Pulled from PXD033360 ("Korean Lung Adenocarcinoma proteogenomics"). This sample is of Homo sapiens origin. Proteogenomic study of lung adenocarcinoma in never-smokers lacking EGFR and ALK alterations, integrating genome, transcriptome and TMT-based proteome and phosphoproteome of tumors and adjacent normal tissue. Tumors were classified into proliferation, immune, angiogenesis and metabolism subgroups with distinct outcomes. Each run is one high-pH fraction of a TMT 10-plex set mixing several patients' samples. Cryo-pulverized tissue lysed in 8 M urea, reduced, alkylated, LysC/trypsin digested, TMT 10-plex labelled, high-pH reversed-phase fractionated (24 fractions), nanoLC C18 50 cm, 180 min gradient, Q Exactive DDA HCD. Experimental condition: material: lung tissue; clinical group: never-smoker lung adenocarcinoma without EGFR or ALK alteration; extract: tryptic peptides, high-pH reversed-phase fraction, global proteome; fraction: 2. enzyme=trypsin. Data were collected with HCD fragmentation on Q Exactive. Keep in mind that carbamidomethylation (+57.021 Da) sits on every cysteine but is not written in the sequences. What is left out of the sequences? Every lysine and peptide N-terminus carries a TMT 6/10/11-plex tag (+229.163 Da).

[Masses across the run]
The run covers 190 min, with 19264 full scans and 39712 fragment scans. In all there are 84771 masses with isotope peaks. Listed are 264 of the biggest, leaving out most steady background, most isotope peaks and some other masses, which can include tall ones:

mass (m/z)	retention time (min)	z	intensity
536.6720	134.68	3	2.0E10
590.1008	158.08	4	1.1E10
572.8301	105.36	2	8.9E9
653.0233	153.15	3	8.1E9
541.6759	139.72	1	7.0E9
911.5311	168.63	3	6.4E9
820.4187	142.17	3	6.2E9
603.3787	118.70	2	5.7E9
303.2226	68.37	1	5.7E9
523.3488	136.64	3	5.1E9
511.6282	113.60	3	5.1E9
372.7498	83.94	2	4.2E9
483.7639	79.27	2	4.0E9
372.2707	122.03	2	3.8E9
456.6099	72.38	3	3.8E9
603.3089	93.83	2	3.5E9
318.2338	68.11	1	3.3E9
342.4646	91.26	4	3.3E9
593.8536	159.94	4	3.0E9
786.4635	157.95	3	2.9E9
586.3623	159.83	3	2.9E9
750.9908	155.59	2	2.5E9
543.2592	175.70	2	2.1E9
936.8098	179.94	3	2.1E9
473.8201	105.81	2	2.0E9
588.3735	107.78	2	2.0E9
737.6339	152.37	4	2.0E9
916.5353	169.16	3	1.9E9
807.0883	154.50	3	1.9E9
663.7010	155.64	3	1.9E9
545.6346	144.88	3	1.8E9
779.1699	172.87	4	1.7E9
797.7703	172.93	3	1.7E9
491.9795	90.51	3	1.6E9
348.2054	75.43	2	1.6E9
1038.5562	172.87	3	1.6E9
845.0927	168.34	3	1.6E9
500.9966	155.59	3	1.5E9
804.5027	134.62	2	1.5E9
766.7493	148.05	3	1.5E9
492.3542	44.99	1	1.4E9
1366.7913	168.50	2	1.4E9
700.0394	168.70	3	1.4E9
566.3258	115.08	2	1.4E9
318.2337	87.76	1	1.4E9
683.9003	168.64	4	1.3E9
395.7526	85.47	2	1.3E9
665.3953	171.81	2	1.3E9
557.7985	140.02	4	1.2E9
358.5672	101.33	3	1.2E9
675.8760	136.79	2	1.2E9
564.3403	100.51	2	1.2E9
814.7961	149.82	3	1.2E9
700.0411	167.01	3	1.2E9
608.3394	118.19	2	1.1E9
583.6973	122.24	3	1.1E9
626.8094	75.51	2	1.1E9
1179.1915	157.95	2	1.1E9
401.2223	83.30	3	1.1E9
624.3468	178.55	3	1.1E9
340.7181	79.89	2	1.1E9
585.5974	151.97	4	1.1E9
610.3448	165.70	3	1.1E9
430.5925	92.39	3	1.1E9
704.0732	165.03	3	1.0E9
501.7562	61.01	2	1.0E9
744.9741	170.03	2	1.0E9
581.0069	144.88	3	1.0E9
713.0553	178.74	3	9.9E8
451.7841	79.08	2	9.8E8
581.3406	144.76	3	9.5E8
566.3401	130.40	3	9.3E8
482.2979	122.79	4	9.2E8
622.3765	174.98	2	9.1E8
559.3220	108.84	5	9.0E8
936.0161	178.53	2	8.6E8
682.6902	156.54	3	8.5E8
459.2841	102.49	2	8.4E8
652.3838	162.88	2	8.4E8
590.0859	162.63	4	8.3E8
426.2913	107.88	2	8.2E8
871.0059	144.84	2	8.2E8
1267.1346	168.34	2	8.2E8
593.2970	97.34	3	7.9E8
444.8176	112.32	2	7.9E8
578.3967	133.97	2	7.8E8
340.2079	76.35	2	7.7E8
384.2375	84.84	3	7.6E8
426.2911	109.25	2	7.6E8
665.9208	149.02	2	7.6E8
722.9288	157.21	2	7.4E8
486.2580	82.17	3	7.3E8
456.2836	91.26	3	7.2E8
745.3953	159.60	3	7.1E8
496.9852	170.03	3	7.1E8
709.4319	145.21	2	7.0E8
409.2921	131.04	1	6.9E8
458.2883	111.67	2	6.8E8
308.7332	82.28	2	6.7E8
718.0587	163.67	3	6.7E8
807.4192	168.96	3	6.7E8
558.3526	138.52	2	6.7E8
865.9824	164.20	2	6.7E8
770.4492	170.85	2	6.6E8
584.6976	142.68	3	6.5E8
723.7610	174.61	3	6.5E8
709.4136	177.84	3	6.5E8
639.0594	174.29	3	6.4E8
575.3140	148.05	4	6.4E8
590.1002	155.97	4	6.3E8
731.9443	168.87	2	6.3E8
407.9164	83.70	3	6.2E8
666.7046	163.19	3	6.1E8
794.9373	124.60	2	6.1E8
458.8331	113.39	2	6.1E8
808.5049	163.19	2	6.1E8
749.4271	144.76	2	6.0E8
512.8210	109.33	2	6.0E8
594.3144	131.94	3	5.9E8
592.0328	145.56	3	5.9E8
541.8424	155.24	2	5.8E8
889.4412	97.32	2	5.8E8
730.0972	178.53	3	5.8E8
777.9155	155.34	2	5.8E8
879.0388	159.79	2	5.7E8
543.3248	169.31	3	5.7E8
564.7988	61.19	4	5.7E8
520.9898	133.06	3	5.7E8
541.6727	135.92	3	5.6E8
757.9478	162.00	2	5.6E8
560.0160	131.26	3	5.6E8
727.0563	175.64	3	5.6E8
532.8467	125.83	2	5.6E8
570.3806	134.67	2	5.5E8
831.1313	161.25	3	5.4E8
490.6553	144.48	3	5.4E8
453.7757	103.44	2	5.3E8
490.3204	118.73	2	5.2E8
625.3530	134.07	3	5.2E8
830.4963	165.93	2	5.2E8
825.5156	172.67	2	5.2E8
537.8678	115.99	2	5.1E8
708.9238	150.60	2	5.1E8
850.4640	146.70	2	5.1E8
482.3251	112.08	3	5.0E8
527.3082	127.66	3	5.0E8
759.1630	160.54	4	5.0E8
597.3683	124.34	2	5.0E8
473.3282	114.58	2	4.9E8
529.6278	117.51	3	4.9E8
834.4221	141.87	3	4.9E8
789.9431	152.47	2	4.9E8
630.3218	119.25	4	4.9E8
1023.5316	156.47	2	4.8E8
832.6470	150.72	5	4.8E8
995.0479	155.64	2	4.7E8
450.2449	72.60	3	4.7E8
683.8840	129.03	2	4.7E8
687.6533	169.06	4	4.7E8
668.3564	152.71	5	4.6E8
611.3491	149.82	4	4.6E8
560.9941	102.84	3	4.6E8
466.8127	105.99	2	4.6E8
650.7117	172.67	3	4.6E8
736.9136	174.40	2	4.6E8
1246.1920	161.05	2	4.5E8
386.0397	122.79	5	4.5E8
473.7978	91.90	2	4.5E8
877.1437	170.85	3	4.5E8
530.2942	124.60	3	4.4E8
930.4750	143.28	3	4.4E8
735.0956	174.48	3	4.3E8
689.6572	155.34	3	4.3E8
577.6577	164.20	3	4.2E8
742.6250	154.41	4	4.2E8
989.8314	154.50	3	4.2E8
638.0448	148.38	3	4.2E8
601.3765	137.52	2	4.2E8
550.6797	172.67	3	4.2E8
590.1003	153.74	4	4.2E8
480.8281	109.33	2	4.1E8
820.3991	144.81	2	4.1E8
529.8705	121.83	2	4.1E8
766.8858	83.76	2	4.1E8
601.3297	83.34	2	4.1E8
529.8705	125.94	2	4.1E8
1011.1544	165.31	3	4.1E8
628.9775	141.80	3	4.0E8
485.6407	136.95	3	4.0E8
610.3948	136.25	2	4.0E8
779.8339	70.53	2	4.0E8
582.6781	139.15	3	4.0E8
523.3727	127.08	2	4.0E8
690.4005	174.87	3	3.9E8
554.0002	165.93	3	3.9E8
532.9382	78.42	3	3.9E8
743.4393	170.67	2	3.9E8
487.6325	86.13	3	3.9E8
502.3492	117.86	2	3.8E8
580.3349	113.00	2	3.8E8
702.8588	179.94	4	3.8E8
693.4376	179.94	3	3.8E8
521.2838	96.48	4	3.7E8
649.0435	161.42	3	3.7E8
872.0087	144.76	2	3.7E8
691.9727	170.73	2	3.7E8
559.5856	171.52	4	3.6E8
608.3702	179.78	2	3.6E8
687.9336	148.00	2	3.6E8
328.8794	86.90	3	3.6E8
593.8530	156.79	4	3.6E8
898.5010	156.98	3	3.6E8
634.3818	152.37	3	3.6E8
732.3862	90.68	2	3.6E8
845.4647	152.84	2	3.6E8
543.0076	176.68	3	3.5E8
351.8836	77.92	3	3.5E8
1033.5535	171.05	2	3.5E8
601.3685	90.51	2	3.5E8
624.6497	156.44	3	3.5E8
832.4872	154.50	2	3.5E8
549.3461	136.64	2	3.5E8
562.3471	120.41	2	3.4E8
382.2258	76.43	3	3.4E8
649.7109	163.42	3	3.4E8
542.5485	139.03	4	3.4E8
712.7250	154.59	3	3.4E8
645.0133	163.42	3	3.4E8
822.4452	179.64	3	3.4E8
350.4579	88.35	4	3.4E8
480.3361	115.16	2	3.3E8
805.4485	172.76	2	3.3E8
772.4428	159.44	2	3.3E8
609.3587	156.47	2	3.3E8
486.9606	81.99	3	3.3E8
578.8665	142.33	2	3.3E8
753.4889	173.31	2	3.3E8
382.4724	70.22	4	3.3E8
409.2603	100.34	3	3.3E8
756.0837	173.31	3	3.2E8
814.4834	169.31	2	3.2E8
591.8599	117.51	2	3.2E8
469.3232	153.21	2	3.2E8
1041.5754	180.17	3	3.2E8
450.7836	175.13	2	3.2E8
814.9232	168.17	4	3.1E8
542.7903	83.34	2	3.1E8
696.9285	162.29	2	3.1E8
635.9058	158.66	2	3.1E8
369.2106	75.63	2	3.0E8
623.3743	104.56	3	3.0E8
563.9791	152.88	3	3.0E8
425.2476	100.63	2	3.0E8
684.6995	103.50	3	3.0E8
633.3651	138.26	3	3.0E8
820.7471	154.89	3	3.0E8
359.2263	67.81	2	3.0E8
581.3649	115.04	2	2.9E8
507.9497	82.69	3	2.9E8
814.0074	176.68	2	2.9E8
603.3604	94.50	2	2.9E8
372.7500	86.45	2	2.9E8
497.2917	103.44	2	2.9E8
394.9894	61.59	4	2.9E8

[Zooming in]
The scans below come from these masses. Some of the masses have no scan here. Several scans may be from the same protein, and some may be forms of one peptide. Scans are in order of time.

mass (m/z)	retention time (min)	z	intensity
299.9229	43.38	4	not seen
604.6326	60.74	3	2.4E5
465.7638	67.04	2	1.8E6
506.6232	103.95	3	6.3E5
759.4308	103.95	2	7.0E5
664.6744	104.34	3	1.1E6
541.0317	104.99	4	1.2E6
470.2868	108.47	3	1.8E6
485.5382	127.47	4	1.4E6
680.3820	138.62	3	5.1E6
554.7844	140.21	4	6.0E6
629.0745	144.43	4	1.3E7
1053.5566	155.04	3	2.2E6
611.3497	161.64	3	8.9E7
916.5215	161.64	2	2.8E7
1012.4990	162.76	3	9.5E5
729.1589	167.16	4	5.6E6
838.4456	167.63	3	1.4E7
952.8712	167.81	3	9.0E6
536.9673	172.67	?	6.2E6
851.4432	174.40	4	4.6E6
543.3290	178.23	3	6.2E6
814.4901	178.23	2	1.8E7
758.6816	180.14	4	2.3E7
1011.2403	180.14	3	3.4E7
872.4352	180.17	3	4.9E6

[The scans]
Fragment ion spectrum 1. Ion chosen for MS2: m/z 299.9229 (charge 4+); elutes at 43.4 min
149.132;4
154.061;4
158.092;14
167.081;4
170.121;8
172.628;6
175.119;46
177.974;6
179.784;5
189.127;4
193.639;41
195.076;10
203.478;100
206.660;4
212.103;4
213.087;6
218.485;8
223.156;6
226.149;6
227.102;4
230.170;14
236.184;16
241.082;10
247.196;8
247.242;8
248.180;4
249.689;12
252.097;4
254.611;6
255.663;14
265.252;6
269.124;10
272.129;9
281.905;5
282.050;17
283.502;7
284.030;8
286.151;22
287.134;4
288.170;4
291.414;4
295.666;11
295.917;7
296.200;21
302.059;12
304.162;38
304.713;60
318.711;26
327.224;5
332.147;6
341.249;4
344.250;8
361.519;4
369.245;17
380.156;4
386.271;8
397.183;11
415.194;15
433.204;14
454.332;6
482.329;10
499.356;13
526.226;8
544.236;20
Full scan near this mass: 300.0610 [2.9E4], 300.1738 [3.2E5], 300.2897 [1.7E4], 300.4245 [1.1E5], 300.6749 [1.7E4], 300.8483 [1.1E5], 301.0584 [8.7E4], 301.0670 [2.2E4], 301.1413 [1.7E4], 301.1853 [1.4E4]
Top hit: RLHQEER, 0.99
Source protein: Septin-10 (SEPTIN10, Q9P0V9)
Fragment matches: 175.119 = y1; 304.162 = y2; 433.204 = y3; 386.271 = b1; 193.639 = b1++; 499.356 = b2; 318.711 = b3++; 158.092 = y1-NH3; 286.151 = y2-H2O; 287.134 = y2-NH3; 415.194 = y3-H2O; 544.236 = y4-NH3; 272.129 = y4-H2O++; 482.329 = b2-NH3; 295.666 = p-NH3++++; 230.170 = intact tag; 295.917 = p-NH3++++ isotope

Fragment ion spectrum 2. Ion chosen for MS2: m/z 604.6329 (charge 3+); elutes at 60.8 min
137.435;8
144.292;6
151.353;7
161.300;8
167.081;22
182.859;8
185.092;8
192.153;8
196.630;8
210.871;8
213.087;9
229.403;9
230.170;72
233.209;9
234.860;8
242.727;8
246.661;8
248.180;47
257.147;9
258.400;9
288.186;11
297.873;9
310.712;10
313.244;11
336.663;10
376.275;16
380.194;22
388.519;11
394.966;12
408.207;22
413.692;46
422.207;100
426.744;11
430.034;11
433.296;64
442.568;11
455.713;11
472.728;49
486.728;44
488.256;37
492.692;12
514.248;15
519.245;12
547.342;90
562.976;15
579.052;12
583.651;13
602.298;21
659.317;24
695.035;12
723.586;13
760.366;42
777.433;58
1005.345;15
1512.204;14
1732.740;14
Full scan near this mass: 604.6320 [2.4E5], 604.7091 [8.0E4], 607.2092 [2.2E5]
Top hit: no confident match

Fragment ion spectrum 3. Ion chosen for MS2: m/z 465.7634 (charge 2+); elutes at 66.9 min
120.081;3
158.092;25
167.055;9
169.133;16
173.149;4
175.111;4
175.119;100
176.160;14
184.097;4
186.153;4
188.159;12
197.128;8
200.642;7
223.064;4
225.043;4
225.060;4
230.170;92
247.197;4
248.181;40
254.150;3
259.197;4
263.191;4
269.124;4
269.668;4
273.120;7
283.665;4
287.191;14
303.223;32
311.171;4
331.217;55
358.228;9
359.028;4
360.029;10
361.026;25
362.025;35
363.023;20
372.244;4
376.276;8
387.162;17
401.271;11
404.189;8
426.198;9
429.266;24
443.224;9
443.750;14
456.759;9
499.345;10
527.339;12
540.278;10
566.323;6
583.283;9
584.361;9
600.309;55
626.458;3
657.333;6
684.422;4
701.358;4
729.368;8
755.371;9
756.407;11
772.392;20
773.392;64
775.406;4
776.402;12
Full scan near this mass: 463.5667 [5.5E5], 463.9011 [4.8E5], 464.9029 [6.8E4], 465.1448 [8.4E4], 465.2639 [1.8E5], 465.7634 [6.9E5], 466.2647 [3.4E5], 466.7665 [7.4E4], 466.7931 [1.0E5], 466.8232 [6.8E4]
Top hit: TPVGGDR, 0.85; alternatively anything else, 0.15
Source protein: Synaptotagmin-like protein 4 (SYTL4, Q96C24)
Fragment matches: 175.119 = y1; 404.189 = y4; 600.309 = y6; 331.217 = b1; 527.339 = b3; 584.361 = b4; 756.407 = b6; 158.092 = y1-NH3; 273.120 = y2-NH3; 387.162 = y4-NH3; 583.283 = y6-NH3; 303.223 = a1; 499.345 = a3; 456.759 = p-H2O++; 254.150 = internal PVG; 311.171 = internal PVGG; 426.198 = internal PVGGD; 230.170 = intact tag

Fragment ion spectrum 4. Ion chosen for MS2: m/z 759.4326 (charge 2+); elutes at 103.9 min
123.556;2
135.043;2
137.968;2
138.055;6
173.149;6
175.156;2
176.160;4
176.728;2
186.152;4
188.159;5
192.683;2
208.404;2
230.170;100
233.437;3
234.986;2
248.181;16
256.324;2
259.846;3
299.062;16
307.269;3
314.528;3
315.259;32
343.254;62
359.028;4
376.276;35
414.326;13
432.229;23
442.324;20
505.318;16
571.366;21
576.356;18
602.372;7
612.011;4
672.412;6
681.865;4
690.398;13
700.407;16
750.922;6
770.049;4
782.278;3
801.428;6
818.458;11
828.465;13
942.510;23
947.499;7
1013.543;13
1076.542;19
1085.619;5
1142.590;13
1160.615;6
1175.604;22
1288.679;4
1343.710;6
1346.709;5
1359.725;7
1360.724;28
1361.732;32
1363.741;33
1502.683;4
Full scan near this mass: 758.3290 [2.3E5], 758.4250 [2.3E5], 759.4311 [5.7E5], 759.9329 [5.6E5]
Top hit: LVEEQNAEK, 0.99
Source protein: DnaJ homolog subfamily C member 21 (DNAJC21, Q5F1R6)
Fragment matches: 376.276 = y1; 505.318 = y2; 576.356 = y3; 690.398 = y4; 818.458 = y5; 947.499 = y6; 1076.542 = y7; 1175.604 = y8; 343.254 = b1; 442.324 = b2; 571.366 = b3; 700.407 = b4; 828.465 = b5; 942.510 = b6; 1013.543 = b7; 1142.590 = b8; 801.428 = y5-NH3; 315.259 = a1; 414.326 = a2; 672.412 = a4; 750.922 = p-NH3++; 230.170 = intact tag

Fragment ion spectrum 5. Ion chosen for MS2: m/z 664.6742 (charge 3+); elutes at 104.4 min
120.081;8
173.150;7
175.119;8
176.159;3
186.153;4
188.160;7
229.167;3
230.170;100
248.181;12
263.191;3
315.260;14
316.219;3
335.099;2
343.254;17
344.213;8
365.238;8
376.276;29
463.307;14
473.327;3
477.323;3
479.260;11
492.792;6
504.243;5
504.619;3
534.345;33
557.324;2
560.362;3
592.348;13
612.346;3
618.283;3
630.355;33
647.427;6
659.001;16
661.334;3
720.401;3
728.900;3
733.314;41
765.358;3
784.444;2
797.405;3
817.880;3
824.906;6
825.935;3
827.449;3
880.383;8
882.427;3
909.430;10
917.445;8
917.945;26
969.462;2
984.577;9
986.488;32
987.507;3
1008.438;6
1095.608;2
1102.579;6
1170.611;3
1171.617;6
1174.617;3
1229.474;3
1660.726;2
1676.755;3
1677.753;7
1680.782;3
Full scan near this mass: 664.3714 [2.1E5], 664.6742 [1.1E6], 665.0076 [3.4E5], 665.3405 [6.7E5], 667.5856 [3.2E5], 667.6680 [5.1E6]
Top hit: not identified

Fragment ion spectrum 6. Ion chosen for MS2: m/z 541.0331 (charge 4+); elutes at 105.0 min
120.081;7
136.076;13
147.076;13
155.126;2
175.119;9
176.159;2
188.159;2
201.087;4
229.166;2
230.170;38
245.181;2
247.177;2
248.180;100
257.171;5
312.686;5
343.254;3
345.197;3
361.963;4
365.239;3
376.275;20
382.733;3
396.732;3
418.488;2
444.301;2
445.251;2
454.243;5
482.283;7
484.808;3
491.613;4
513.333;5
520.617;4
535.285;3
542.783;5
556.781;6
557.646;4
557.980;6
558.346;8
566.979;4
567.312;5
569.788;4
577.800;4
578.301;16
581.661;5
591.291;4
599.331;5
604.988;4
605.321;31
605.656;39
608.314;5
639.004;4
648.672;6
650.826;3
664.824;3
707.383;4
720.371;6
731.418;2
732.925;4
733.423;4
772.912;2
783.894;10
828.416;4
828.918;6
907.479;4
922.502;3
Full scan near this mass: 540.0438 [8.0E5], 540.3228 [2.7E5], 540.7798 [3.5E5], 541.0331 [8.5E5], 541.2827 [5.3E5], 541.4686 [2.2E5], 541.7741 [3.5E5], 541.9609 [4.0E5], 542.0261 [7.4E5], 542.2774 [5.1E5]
Top hit: TLNPHYNHTFVYNGVR, 0.90
Source protein: Synaptotagmin-like protein 4 (SYTL4, Q96C24)
Fragment matches: 175.119 = y1; 445.251 = y4; 608.314 = y5; 707.383 = y6; 444.301 = b2; 558.346 = b3; 396.732 = b5++; 535.285 = b7++; 591.291 = y5-NH3; 120.081 = imm(F); 136.076 = imm(Y); 230.170 = intact tag

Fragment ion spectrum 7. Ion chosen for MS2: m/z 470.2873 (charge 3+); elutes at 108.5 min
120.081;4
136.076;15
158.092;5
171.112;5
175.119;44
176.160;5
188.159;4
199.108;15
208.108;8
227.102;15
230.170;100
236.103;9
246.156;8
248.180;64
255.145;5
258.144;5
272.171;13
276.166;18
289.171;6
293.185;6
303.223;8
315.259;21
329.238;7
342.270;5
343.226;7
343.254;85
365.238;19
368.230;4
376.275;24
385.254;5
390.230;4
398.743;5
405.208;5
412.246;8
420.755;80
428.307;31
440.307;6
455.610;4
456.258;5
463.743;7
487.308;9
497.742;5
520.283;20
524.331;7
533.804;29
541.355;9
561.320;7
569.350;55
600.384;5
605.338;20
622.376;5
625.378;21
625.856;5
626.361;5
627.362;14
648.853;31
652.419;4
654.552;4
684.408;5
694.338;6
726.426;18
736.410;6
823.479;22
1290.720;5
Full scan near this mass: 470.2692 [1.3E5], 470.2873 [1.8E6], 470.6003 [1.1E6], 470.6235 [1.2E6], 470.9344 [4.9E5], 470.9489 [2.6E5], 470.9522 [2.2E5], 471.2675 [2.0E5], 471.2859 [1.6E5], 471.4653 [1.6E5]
Top hit: LPEPTTRLPR, 0.99
Source protein: Ribosome biogenesis regulatory protein homolog (RRS1, Q15050)
Fragment matches: 175.119 = y1; 272.171 = y2; 385.254 = y3; 541.355 = y4; 420.755 = y7++; 533.804 = y9++; 343.254 = b1; 440.307 = b2; 569.350 = b3; 158.092 = y1-NH3; 255.145 = y2-NH3; 368.230 = y3-NH3; 524.331 = y4-NH3; 625.378 = y5-NH3; 726.426 = y6-NH3; 823.479 = y7-NH3; 412.246 = y7-NH3++; 315.259 = a1; 171.112 = internal PT-CO; 199.108 = internal PT; 227.102 = internal PE; 456.258 = internal PTTR; 230.170 = intact tag

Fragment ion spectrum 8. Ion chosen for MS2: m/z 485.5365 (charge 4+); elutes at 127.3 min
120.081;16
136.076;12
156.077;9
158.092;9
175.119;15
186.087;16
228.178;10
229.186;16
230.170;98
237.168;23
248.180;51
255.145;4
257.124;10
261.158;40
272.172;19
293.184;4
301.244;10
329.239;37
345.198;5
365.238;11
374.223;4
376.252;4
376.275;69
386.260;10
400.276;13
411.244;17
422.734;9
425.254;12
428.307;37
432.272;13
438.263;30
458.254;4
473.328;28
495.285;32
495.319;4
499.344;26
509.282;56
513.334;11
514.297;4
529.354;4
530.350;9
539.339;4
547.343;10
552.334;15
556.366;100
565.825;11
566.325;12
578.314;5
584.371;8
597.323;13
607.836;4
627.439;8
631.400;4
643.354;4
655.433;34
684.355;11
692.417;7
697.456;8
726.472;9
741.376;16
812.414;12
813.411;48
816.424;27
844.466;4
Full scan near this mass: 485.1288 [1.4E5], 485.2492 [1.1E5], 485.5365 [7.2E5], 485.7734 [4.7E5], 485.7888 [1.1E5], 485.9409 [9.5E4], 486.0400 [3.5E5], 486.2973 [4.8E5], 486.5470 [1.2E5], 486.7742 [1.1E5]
Top hit: VVTYGM[Oxidation]ANLLTGPK at M+1, 0.98
Source protein: Synaptic vesicle membrane protein VAT-1 homolog (VAT1, Q99536)
Fragment matches: 376.275 = y1; 473.328 = y2; 237.168 = y2++; 530.350 = y3; 631.400 = y4; 329.239 = b1; 428.307 = b2; 529.354 = b3; 692.417 = b4; 726.472 = y5-H2O; 301.244 = a1; 136.076 = imm(Y); 230.170 = intact tag

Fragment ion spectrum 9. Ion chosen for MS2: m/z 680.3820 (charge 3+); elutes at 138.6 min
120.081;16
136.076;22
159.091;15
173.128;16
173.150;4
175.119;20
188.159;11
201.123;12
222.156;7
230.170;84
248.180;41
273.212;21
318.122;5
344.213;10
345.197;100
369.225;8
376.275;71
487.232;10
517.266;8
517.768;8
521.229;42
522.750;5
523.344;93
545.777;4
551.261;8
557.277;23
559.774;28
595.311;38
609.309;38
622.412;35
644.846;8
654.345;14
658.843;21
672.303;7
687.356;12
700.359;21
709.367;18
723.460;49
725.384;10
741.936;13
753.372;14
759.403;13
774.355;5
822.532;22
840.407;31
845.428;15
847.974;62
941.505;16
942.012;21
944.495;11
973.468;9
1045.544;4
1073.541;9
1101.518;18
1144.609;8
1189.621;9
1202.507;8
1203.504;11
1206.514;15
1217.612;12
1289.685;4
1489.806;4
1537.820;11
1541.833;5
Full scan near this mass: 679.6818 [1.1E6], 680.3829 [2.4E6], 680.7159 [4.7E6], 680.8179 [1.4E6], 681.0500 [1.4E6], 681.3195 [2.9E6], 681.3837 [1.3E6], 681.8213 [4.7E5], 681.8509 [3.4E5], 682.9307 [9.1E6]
Top hit: DPDRGYGAGVVTVFK, 0.99
Source protein: ADP-ribosylhydrolase ARH3 (ADPRS, Q9NX46)
Fragment matches: 376.275 = y1; 523.344 = y2; 622.412 = y3; 723.460 = y4; 822.532 = y5; 741.936 = y12++; 847.974 = y14++; 345.197 = b1; 557.277 = b3; 559.774 = b9++; 1217.612 = b10; 609.309 = b10++; 658.843 = b11++; 709.367 = b12++; 753.372 = b5-NH3; 487.232 = b7-NH3++; 522.750 = b8-NH3++; 1101.518 = b9-NH3; 551.261 = b9-NH3++; 700.359 = b12-H2O++; 1189.621 = a10; 173.128 = internal VT-CO; 201.123 = internal VT; 120.081 = imm(F); 136.076 = imm(Y); 230.170 = intact tag

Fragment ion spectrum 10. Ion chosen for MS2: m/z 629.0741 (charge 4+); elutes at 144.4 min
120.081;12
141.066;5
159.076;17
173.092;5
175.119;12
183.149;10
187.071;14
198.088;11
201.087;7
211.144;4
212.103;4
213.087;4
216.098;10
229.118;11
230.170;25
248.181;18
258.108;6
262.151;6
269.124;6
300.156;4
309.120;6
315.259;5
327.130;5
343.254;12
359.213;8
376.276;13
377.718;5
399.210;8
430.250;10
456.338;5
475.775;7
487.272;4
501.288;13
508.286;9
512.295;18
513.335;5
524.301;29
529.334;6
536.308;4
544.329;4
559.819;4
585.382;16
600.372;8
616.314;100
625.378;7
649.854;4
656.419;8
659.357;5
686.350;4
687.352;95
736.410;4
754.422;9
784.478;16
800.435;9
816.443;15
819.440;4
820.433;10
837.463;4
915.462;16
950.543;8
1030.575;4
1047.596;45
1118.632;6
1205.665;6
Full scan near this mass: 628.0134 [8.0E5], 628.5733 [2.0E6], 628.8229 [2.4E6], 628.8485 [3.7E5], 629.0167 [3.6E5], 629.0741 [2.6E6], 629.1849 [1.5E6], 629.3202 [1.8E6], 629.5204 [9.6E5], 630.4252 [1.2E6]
Top hit: EAADAIDAEGASAPLM[Oxidation]ELLHSR at M+1, 0.85; alternatively EAADAIDAEGASAP[Oxidation]LMELLHSR at M+1, 0.05
These differ only in where the modification sits.
Source protein: Junction plakoglobin (JUP, P14923)
Fragment matches (top candidate): 175.119 = y1; 262.151 = y2; 399.210 = y3; 512.295 = y4; 625.378 = y5; 754.422 = y6; 377.718 = y6++; 359.213 = b1; 430.250 = b2; 501.288 = b3; 616.314 = b4; 687.352 = b5; 800.435 = b6; 915.462 = b7; 736.410 = y6-H2O; 837.463 = y7-CH4SO; 950.543 = y8-CH4SO; 1047.596 = y9-CH4SO; 1118.632 = y10-CH4SO; 1205.665 = y11-CH4SO; 659.357 = a5; 141.066 = internal AS-H2O; 159.076 = internal AS; 173.092 = internal AE-CO; 183.149 = internal PL-CO; 187.071 = internal AD; 198.088 = internal GAS-H2O; 201.087 = internal AE; 211.144 = internal PL; 216.098 = internal GAS; 229.118 = internal ID; 258.108 = internal AAD; 300.156 = internal DAI; 230.170 = intact tag

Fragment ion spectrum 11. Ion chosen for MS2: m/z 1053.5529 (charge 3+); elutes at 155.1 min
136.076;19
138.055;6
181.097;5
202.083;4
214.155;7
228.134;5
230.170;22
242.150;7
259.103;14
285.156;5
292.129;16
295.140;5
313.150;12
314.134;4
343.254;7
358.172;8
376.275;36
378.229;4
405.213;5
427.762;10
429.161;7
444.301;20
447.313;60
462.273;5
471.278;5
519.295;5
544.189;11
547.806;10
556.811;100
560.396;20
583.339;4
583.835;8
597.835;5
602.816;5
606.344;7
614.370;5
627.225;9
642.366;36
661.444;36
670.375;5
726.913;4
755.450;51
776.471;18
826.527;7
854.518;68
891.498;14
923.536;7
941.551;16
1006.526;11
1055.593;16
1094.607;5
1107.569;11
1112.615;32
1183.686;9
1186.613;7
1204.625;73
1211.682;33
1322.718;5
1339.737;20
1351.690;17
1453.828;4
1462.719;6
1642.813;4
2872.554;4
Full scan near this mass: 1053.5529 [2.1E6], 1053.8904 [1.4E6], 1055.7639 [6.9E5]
Top hit: LM[Oxidation]SELVSNGVQIYQFPTDDDTIAK, 0.99
Source protein: Septin-10 (SEPTIN10, Q9P0V9)
Fragment matches: 376.275 = y1; 447.313 = y2; 560.396 = y3; 661.444 = y4; 776.471 = y5; 891.498 = y6; 1006.526 = y7; 1107.569 = y8; 1204.625 = y9; 602.816 = y9++; 1351.690 = y10; 1642.813 = y12; 343.254 = b1; 1186.613 = y9-H2O; 1462.719 = y11-NH3; 642.366 = b4-CH4SO; 755.450 = b5-CH4SO; 854.518 = b6-CH4SO; 941.551 = b7-CH4SO; 1055.593 = b8-CH4SO; 1112.615 = b9-CH4SO; 1211.682 = b10-CH4SO; 1339.737 = b11-CH4SO; 259.103 = internal SNG; 285.156 = internal GVQ; 314.134 = internal PTD; 358.172 = internal VSNG; 405.213 = internal QIY; 429.161 = internal PTDD; 544.189 = internal PTDDD; 136.076 = imm(Y); 230.170 = intact tag

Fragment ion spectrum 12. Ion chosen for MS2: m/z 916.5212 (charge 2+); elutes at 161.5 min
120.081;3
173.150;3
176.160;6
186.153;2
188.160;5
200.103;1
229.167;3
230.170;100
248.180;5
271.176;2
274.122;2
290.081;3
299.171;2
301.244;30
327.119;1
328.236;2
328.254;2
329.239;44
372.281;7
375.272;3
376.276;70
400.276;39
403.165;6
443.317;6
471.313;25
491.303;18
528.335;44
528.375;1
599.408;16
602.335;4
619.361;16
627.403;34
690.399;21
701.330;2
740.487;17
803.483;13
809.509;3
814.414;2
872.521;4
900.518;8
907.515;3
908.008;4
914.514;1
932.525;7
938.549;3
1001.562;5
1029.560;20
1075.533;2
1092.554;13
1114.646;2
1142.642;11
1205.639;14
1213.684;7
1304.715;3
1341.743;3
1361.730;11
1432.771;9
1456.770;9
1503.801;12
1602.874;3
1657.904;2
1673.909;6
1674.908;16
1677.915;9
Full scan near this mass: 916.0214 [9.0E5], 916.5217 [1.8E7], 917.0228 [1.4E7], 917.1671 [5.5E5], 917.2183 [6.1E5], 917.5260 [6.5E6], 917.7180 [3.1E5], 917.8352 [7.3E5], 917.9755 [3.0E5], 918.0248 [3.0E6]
Top hit: VAAGVLCELAQDK, 0.99
Source protein: Junction plakoglobin (JUP, P14923) (or a close relative)
Fragment matches: 376.276 = y1; 491.303 = y2; 619.361 = y3; 690.399 = y4; 803.483 = y5; 932.525 = y6; 1092.554 = y7; 1205.639 = y8; 1304.715 = y9; 1361.730 = y10; 1432.771 = y11; 1503.801 = y12; 329.239 = b1; 400.276 = b2; 471.313 = b3; 528.335 = b4; 627.403 = b5; 740.487 = b6; 900.518 = b7; 1029.560 = b8; 1142.642 = b9; 1213.684 = b10; 1341.743 = b11; 1456.770 = b12; 602.335 = y3-NH3; 914.514 = y6-H2O; 1075.533 = y7-NH3; 301.244 = a1; 372.281 = a2; 443.317 = a3; 599.408 = a5; 872.521 = a7; 1001.562 = a8; 1114.646 = a9; 907.515 = p-H2O++; 908.008 = p-NH3++; 200.103 = internal AQ; 274.122 = internal LC; 290.081 = internal CE; 299.171 = internal AAGV; 403.165 = internal LCE; 230.170 = intact tag

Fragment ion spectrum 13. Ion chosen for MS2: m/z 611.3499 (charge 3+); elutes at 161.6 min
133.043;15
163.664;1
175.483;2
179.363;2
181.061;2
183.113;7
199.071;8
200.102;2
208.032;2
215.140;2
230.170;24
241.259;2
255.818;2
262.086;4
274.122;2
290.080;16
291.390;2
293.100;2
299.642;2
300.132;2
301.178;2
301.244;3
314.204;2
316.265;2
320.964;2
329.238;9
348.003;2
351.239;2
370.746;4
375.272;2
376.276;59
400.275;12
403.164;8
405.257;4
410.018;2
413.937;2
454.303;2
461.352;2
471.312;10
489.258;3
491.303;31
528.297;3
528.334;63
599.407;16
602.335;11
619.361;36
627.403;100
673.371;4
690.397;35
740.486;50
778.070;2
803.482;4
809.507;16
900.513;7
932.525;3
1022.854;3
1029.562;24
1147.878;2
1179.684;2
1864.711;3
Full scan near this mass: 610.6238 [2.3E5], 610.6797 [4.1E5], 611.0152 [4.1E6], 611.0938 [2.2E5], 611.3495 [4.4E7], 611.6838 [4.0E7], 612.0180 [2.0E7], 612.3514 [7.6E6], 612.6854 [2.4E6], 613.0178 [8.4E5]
The same neutral mass as scan 12, at another charge and at about the same time. Recurring here: that scan's b7, b8, y1, y2, y3, y4, y5 and y6.
Top hit: VAAGVLCELAQDK, 0.99
Source protein: Junction plakoglobin (JUP, P14923) (or a close relative)
Fragment matches: 376.276 = y1; 491.303 = y2; 619.361 = y3; 690.397 = y4; 803.482 = y5; 932.525 = y6; 329.238 = b1; 400.275 = b2; 471.312 = b3; 528.334 = b4; 627.403 = b5; 740.486 = b6; 900.513 = b7; 1029.562 = b8; 602.335 = y3-NH3; 301.178 = y3-H2O++; 673.371 = y4-NH3; 301.244 = a1; 599.407 = a5; 200.102 = internal AQ; 262.086 = internal CE-CO; 274.122 = internal LC; 290.080 = internal CE; 403.164 = internal LCE; 133.043 = imm(C(cam)); 230.170 = intact tag

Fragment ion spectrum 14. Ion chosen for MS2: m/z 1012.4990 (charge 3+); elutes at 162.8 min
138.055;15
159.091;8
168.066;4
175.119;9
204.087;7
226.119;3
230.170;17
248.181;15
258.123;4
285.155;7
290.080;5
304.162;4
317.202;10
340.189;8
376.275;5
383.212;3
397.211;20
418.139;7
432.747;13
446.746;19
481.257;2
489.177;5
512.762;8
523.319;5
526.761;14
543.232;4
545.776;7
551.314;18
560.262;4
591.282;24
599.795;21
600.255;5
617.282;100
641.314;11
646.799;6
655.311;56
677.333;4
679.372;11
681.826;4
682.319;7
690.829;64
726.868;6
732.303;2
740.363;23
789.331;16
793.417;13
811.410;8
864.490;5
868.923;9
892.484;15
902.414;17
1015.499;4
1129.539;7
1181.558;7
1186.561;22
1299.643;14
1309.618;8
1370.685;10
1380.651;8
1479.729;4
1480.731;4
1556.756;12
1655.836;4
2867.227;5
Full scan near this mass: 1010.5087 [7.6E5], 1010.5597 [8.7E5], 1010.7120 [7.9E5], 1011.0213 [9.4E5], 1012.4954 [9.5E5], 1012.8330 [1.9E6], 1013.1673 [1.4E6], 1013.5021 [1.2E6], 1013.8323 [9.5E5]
Top hit: SPHQNVCEQAVWALGNIIGDGPQCR, 0.99
Source protein: Importin subunit alpha-3 (KPNA4, O00629) (or a close relative)
Fragment matches: 175.119 = y1; 560.262 = y4; 617.282 = y5; 732.303 = y6; 789.331 = y7; 902.414 = y8; 1015.499 = y9; 1129.539 = y10; 1186.561 = y11; 1299.643 = y12; 1370.685 = y13; 1556.756 = y14; 1655.836 = y15; 317.202 = b1; 551.314 = b3; 679.372 = b4; 340.189 = b4++; 793.417 = b5; 397.211 = b5++; 892.484 = b6; 446.746 = b6++; 526.761 = b7++; 1181.558 = b8; 591.282 = b8++; 1309.618 = b9; 655.311 = b9++; 1380.651 = b10; 690.829 = b10++; 1479.729 = b11; 740.363 = b11++; 868.923 = b13++; 543.232 = y4-NH3; 600.255 = y5-NH3; 677.333 = y13-NH3++; 646.799 = b9-NH3++; 681.826 = b10-H2O++; 682.319 = b10-NH3++; 523.319 = a3; 864.490 = a6; 226.119 = internal PQ; 258.123 = internal WA; 285.155 = internal LGN; 290.080 = internal CE; 418.139 = internal CEQ; 489.177 = internal CEQA; 159.091 = imm(W); 230.170 = intact tag; 1480.731 = b11 isotope

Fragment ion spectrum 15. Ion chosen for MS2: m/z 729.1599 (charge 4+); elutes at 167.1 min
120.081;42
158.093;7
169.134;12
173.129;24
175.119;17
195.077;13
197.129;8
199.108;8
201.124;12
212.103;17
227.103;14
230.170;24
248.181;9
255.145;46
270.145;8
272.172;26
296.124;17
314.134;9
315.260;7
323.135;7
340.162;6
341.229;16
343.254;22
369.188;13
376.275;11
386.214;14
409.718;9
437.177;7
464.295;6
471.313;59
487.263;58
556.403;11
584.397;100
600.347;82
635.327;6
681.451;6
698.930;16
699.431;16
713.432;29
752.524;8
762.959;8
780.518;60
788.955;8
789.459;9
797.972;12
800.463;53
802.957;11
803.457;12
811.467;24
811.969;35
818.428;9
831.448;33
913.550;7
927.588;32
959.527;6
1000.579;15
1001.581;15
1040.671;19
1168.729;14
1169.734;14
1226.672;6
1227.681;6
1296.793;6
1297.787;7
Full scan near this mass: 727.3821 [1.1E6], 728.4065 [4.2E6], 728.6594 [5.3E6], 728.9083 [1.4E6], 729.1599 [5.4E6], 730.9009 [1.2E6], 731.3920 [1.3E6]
Top hit: LQLPVFLQQM[Oxidation]QNPESLSILTNPR at M+2, 0.85; alternatively anything else, 0.15
Source protein: Ubiquilin-4 (UBQLN4, Q9NRR5)
Fragment matches: 175.119 = y1; 272.172 = y2; 386.214 = y3; 487.263 = y4; 600.347 = y5; 713.432 = y6; 800.463 = y7; 913.550 = y8; 1000.579 = y9; 1226.672 = y11; 343.254 = b1; 471.313 = b2; 584.397 = b3; 681.451 = b4; 780.518 = b5; 927.588 = b6; 1040.671 = b7; 1168.729 = b8; 1296.793 = b9; 158.093 = y1-NH3; 255.145 = y2-NH3; 369.188 = y3-NH3; 315.260 = a1; 556.403 = a3; 752.524 = a5; 169.134 = internal PV-CO; 173.129 = internal SL-CO; 197.129 = internal PV; 199.108 = internal PE-CO; 201.124 = internal SL; 212.103 = internal NP; 227.103 = internal PE; 296.124 = internal PES-H2O; 314.134 = internal PES; 340.162 = internal QNP; 120.081 = imm(F); 230.170 = intact tag; 1001.581 = y9 isotope; 1169.734 = b8 isotope; 1227.681 = y11 isotope; 1297.787 = b9 isotope

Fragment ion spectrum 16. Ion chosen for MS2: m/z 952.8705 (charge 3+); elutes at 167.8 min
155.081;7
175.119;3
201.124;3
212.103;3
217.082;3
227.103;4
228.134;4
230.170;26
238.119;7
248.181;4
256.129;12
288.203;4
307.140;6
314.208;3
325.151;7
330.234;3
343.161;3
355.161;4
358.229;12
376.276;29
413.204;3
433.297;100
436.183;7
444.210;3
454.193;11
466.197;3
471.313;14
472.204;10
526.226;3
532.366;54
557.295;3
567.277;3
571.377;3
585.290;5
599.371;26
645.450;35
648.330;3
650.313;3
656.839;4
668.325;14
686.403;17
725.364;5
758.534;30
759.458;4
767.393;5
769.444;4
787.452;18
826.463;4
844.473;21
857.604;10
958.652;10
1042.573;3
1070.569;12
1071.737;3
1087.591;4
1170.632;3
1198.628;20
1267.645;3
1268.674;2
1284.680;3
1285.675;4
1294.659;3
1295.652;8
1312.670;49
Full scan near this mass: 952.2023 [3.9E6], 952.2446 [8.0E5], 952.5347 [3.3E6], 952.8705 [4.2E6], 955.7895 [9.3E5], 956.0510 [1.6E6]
Top hit: QLQSTGPEQNPGTSELTVLLVGK at M+2, 0.99
Source protein: GTPase IMAP family member 8 (GIMAP8, Q8ND71)
Fragment matches: 376.276 = y1; 433.297 = y2; 532.366 = y3; 645.450 = y4; 758.534 = y5; 857.604 = y6; 958.652 = y7; 1071.737 = y8; 358.229 = b1; 471.313 = b2; 599.371 = b3; 686.403 = b4; 787.452 = b5; 844.473 = b6; 1070.569 = b8; 1198.628 = b9; 1312.670 = b10; 769.444 = b5-H2O; 826.463 = b6-H2O; 1294.659 = b10-H2O; 1295.652 = b10-NH3; 330.234 = a1; 571.377 = a3; 759.458 = a5; 1042.573 = a8; 1170.632 = a9; 1284.680 = a10; 155.081 = internal GP; 201.124 = internal TV; 212.103 = internal NP; 217.082 = internal SE; 227.103 = internal PE; 238.119 = internal TGP-H2O; 256.129 = internal TGP; 314.208 = internal LTV; 343.161 = internal STGP; 355.161 = internal PEQ; 472.204 = internal PGTSE; 585.290 = internal PGTSEL; 230.170 = intact tag; 1285.675 = a10 isotope

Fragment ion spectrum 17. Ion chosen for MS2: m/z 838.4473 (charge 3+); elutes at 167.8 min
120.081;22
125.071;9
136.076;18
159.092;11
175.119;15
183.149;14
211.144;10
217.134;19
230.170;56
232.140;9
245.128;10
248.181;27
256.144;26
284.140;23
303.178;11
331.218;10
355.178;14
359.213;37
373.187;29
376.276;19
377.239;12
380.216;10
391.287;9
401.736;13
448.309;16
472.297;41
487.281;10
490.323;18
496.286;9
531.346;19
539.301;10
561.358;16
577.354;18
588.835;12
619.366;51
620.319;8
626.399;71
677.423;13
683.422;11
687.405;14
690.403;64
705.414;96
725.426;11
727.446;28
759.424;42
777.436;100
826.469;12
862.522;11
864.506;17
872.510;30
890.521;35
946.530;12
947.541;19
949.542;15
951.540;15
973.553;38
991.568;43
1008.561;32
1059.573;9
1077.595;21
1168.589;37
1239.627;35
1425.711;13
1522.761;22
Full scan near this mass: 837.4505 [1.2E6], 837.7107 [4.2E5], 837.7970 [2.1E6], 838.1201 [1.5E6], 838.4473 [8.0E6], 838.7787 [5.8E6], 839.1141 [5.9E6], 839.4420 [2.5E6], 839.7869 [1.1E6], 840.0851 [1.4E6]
Top hit: ELFASLTPWACGSHTPLLAGR, 0.99
Source protein: TBC1 domain family member 9B (TBC1D9B, Q66K14)
Fragment matches: 175.119 = y1; 232.140 = y2; 303.178 = y3; 626.399 = y6; 727.446 = y7; 864.506 = y8; 951.540 = y9; 1008.561 = y10; 1168.589 = y11; 1239.627 = y12; 620.319 = y12++; 1425.711 = y13; 1522.761 = y14; 359.213 = b1; 472.297 = b2; 619.366 = b3; 690.403 = b4; 777.436 = b5; 890.521 = b6; 991.568 = b7; 759.424 = b5-H2O; 872.510 = b6-H2O; 973.553 = b7-H2O; 331.218 = a1; 862.522 = a6; 183.149 = internal PL-CO; 211.144 = internal PL; 256.144 = internal PW-CO; 284.140 = internal PW; 355.178 = internal PWA; 120.081 = imm(F); 159.092 = imm(W); 230.170 = intact tag

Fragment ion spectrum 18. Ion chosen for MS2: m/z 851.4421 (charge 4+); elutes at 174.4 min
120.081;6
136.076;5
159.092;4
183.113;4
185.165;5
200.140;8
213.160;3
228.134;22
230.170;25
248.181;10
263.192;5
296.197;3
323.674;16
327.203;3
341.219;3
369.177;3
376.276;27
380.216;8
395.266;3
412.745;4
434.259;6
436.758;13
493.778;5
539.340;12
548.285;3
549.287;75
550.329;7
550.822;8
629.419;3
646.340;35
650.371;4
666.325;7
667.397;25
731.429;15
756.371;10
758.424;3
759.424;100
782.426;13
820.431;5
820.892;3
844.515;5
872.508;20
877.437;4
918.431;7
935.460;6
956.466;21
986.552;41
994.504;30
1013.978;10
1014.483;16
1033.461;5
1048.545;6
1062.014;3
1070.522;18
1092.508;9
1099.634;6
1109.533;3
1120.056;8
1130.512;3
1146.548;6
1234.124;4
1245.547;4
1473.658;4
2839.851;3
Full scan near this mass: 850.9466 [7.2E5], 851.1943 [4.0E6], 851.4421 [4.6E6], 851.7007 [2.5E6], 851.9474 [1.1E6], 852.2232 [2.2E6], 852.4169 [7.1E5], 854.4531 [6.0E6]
Top hit: GFDPLLNLVLDGTIEYM[Oxidation]RDPDDQYK at M+1, 0.99
Source protein: U6 snRNA-associated Sm-like protein LSm7 (LSM7, Q9UK45)
Fragment matches: 376.276 = y1; 539.340 = y2; 667.397 = y3; 782.426 = y4; 994.504 = y6; 1109.533 = y7; 434.259 = b2; 549.287 = b3; 646.340 = b4; 759.424 = b5; 872.508 = b6; 986.552 = b7; 1099.634 = b8; 650.371 = y3-NH3; 1092.508 = y7-NH3; 731.429 = a5; 844.515 = a6; 185.165 = internal LV-CO; 200.140 = internal LN-CO; 213.160 = internal LV; 228.134 = internal LN; 327.203 = internal NLV; 341.219 = internal LLN; 120.081 = imm(F); 136.076 = imm(Y); 230.170 = intact tag

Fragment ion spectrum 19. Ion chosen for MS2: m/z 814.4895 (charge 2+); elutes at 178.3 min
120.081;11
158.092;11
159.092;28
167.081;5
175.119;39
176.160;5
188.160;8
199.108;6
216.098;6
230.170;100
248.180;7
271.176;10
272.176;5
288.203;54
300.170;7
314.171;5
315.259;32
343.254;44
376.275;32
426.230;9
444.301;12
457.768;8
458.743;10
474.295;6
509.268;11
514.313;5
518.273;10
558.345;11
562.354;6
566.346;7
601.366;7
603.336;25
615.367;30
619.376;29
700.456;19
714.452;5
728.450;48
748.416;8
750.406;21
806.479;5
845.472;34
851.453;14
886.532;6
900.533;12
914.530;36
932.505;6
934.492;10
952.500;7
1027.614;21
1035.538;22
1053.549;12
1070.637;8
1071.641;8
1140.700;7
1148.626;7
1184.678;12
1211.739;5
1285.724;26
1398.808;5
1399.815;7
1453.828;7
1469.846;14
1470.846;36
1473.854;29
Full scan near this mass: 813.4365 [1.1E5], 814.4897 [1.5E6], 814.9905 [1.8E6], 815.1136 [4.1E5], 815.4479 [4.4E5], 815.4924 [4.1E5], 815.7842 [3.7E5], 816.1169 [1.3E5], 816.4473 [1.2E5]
Top hit: LTNGIWILAELR, 0.99
Source protein: AP-2 complex subunit beta (AP2B1, P63010)
Fragment matches: 175.119 = y1; 288.203 = y2; 601.366 = y5; 714.452 = y6; 900.533 = y7; 1070.637 = y9; 1184.678 = y10; 1285.724 = y11; 343.254 = b1; 444.301 = b2; 558.345 = b3; 615.367 = b4; 728.450 = b5; 914.530 = b6; 1027.614 = b7; 1140.700 = b8; 1211.739 = b9; 158.092 = y1-NH3; 271.176 = y2-NH3; 315.259 = a1; 700.456 = a5; 886.532 = a6; 216.098 = internal TN; 272.176 = internal IW-CO; 300.170 = internal IW; 314.171 = internal LAE; 159.092 = imm(W); 230.170 = intact tag; 1071.641 = y9 isotope

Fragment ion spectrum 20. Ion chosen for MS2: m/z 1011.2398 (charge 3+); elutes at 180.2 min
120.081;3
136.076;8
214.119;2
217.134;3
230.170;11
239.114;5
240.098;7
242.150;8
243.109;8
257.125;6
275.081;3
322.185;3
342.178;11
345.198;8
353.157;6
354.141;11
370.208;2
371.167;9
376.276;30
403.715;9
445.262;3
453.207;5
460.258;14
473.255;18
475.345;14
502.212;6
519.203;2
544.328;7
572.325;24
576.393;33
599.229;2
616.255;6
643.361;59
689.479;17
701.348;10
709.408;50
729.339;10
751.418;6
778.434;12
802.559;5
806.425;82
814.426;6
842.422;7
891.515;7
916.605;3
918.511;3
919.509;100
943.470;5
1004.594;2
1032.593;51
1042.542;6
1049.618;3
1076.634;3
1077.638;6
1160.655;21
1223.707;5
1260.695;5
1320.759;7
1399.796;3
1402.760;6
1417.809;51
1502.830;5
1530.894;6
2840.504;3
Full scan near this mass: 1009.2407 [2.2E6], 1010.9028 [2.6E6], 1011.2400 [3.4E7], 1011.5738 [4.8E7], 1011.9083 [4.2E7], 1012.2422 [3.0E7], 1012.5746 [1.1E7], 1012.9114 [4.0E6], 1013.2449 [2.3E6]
Top hit: DQVAYLIQQNVIPPFCNLLTVK, 0.99
Source protein: Importin subunit alpha-3 (KPNA4, O00629)
Fragment matches: 376.276 = y1; 475.345 = y2; 576.393 = y3; 689.479 = y4; 802.559 = y5; 916.605 = y6; 1076.634 = y7; 1223.707 = y8; 1320.759 = y9; 1417.809 = y10; 709.408 = y10++; 1530.894 = y11; 345.198 = b1; 473.255 = b2; 572.325 = b3; 643.361 = b4; 806.425 = b5; 919.509 = b6; 1032.593 = b7; 1160.655 = b8; 1402.760 = b10; 1399.796 = y10-H2O; 445.262 = a2; 544.328 = a3; 778.434 = a5; 891.515 = a6; 1004.594 = a7; 214.119 = internal NV; 242.150 = internal IQ; 243.109 = internal QN; 257.125 = internal QQ; 275.081 = internal CN; 342.178 = internal QNV; 370.208 = internal IQQ; 371.167 = internal QQN; 502.212 = internal PPFC; 519.203 = internal PFCN; 616.255 = internal PPFCN; 729.339 = internal PPFCNL; 120.081 = imm(F); 136.076 = imm(Y); 230.170 = intact tag

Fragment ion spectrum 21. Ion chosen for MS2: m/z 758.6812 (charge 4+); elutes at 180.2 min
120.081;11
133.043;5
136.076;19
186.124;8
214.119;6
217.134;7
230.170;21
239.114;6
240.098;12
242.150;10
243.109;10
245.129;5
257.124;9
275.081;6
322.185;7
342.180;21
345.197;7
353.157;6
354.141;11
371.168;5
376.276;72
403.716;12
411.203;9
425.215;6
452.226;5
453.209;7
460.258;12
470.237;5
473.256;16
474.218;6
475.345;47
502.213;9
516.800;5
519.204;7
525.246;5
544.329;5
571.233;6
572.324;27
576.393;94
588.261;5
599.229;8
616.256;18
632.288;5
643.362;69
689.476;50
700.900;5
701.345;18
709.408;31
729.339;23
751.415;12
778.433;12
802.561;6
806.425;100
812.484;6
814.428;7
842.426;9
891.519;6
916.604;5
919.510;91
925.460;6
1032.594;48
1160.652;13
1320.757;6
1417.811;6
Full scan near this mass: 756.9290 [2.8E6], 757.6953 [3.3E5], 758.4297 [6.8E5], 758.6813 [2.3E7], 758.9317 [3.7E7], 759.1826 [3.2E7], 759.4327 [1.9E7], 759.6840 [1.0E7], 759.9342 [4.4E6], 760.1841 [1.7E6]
Same neutral mass as scan 20, at another charge and at about the same time. Recurring here: that scan's y2, y3, y4, y5, y6, y9, y10 and y10++.
Top hit: DQVAYLIQQNVIPPFCNLLTVK, 0.99
Source protein: Importin subunit alpha-3 (KPNA4, O00629)
Fragment matches: 376.276 = y1; 475.345 = y2; 576.393 = y3; 689.476 = y4; 802.561 = y5; 916.604 = y6; 1320.757 = y9; 1417.811 = y10; 709.408 = y10++; 345.197 = b1; 473.256 = b2; 572.324 = b3; 643.362 = b4; 806.425 = b5; 919.510 = b6; 1032.594 = b7; 1160.652 = b8; 700.900 = y10-NH3++; 544.329 = a3; 778.433 = a5; 891.519 = a6; 186.124 = internal NV-CO; 214.119 = internal NV; 217.134 = internal PF-CO; 242.150 = internal IQ; 243.109 = internal QN; 245.129 = internal PF; 257.124 = internal QQ; 275.081 = internal CN; 342.180 = internal QNV; 371.168 = internal QQN; 470.237 = internal QQNV; 502.213 = internal PPFC; 519.204 = internal PFCN; 616.256 = internal PPFCN; 632.288 = internal PFCNL; 729.339 = internal PPFCNL; 120.081 = imm(F); 133.043 = imm(C(cam)); 136.076 = imm(Y); 230.170 = intact tag

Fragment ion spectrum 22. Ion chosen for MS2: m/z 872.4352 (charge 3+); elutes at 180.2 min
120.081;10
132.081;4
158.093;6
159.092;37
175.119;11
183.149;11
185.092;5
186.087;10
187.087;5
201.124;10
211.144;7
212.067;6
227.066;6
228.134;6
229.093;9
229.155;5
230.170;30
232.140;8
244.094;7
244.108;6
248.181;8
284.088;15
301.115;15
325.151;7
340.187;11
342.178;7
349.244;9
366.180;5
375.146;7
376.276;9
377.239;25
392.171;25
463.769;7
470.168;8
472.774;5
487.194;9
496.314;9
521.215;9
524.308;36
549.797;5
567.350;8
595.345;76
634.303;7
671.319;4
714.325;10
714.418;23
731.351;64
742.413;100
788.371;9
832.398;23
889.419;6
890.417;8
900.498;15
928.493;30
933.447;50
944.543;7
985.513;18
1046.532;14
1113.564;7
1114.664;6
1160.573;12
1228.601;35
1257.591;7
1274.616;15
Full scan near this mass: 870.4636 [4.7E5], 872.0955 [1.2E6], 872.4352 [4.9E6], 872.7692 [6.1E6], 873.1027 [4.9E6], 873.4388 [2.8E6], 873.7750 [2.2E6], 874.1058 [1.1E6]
Top hit: FFAFWGQDINNLTTPLECGR, 0.99
Source protein: Pyruvate dehydrogenase phosphatase regulatory subunit, mitochondrial (PDPR, Q8NCN5)
Fragment matches: 175.119 = y1; 232.140 = y2; 392.171 = y3; 521.215 = y4; 634.303 = y5; 731.351 = y6; 366.180 = y6++; 832.398 = y7; 933.447 = y8; 1046.532 = y9; 1160.573 = y10; 1274.616 = y11; 377.239 = b1; 524.308 = b2; 595.345 = b3; 742.413 = b4; 928.493 = b5; 985.513 = b6; 1113.564 = b7; 1228.601 = b8; 158.093 = y1-NH3; 375.146 = y3-NH3; 714.325 = y6-NH3; 1257.591 = y11-NH3; 349.244 = a1; 496.314 = a2; 567.350 = a3; 714.418 = a4; 900.498 = a5; 183.149 = internal PL-CO; 186.087 = internal GQ; 211.144 = internal PL; 228.134 = internal IN; 229.093 = internal NN; 244.094 = internal QD; 244.108 = internal WG; 301.115 = internal GQD; 340.187 = internal PLE; 342.178 = internal INN; 487.194 = internal WGQD; 120.081 = imm(F); 159.092 = imm(W); 230.170 = intact tag

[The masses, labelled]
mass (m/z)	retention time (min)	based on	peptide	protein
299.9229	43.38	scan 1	RLHQEER	SEPTIN10
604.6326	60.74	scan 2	unknown	-
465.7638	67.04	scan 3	TPVGGDR	SYTL4
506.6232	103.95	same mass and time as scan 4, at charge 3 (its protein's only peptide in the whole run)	LVEEQNAEK	DNAJC21 (rests on one peptide)
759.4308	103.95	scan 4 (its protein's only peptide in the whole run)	LVEEQNAEK	DNAJC21 (rests on one peptide)
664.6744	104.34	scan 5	unknown	-
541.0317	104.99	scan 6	TLNPHYNHTFVYNGVR	SYTL4
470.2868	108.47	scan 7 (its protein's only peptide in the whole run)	LPEPTTRLPR	RRS1 (rests on one peptide)
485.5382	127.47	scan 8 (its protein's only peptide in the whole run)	VVTYGM[Oxidation]ANLLTGPK at M+1	VAT1 (rests on one peptide)
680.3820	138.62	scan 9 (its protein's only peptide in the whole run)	DPDRGYGAGVVTVFK	ADPRS (rests on one peptide)
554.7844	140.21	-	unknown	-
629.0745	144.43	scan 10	EAADAIDAEGASAPLM[Oxidation]ELLHSR at M+1 (site uncertain)	JUP
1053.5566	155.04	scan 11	LM[Oxidation]SELVSNGVQIYQFPTDDDTIAK	SEPTIN10
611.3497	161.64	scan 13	VAAGVLCELAQDK	JUP (or a close relative)
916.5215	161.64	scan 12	VAAGVLCELAQDK	JUP (or a close relative)
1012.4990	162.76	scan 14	SPHQNVCEQAVWALGNIIGDGPQCR	KPNA4 (or a close relative)
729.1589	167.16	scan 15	LQLPVFLQQM[Oxidation]QNPESLSILTNPR at M+2	UBQLN4
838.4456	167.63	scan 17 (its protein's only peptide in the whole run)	ELFASLTPWACGSHTPLLAGR	TBC1D9B (rests on one peptide)
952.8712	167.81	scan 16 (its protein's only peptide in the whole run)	QLQSTGPEQNPGTSELTVLLVGK at M+2	GIMAP8 (rests on one peptide)
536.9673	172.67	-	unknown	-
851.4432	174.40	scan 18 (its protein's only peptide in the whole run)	GFDPLLNLVLDGTIEYM[Oxidation]RDPDDQYK at M+1	LSM7 (rests on one peptide)
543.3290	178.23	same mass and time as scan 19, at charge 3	LTNGIWILAELR	AP2B1
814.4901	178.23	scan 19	LTNGIWILAELR	AP2B1
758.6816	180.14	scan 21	DQVAYLIQQNVIPPFCNLLTVK	KPNA4
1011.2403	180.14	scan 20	DQVAYLIQQNVIPPFCNLLTVK	KPNA4
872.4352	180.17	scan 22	FFAFWGQDINNLTTPLECGR	PDPR

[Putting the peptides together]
- Scans 1 and 11: 2 peptides of Septin-10 (SEPTIN10, Q9P0V9). These scans cover residues 225-248 and 397-403 of its 454 residues.
- Scans 3 and 6: 2 peptides of Synaptotagmin-like protein 4 (SYTL4, Q96C24). These scans cover residues 511-517 and 573-588 of its 671 residues.
- Scans 10, 12 and 13: 2 peptides of Junction plakoglobin (JUP, P14923). These scans cover residues 603-637 of its 745 residues. 1 of the peptides could also come from a close relative.
- Scans 14, 20 and 21: 2 peptides of Importin subunit alpha-3 (KPNA4, O00629). These scans cover residues 168-192 and 402-423 of its 521 residues. 1 of the peptides could also come from a close relative.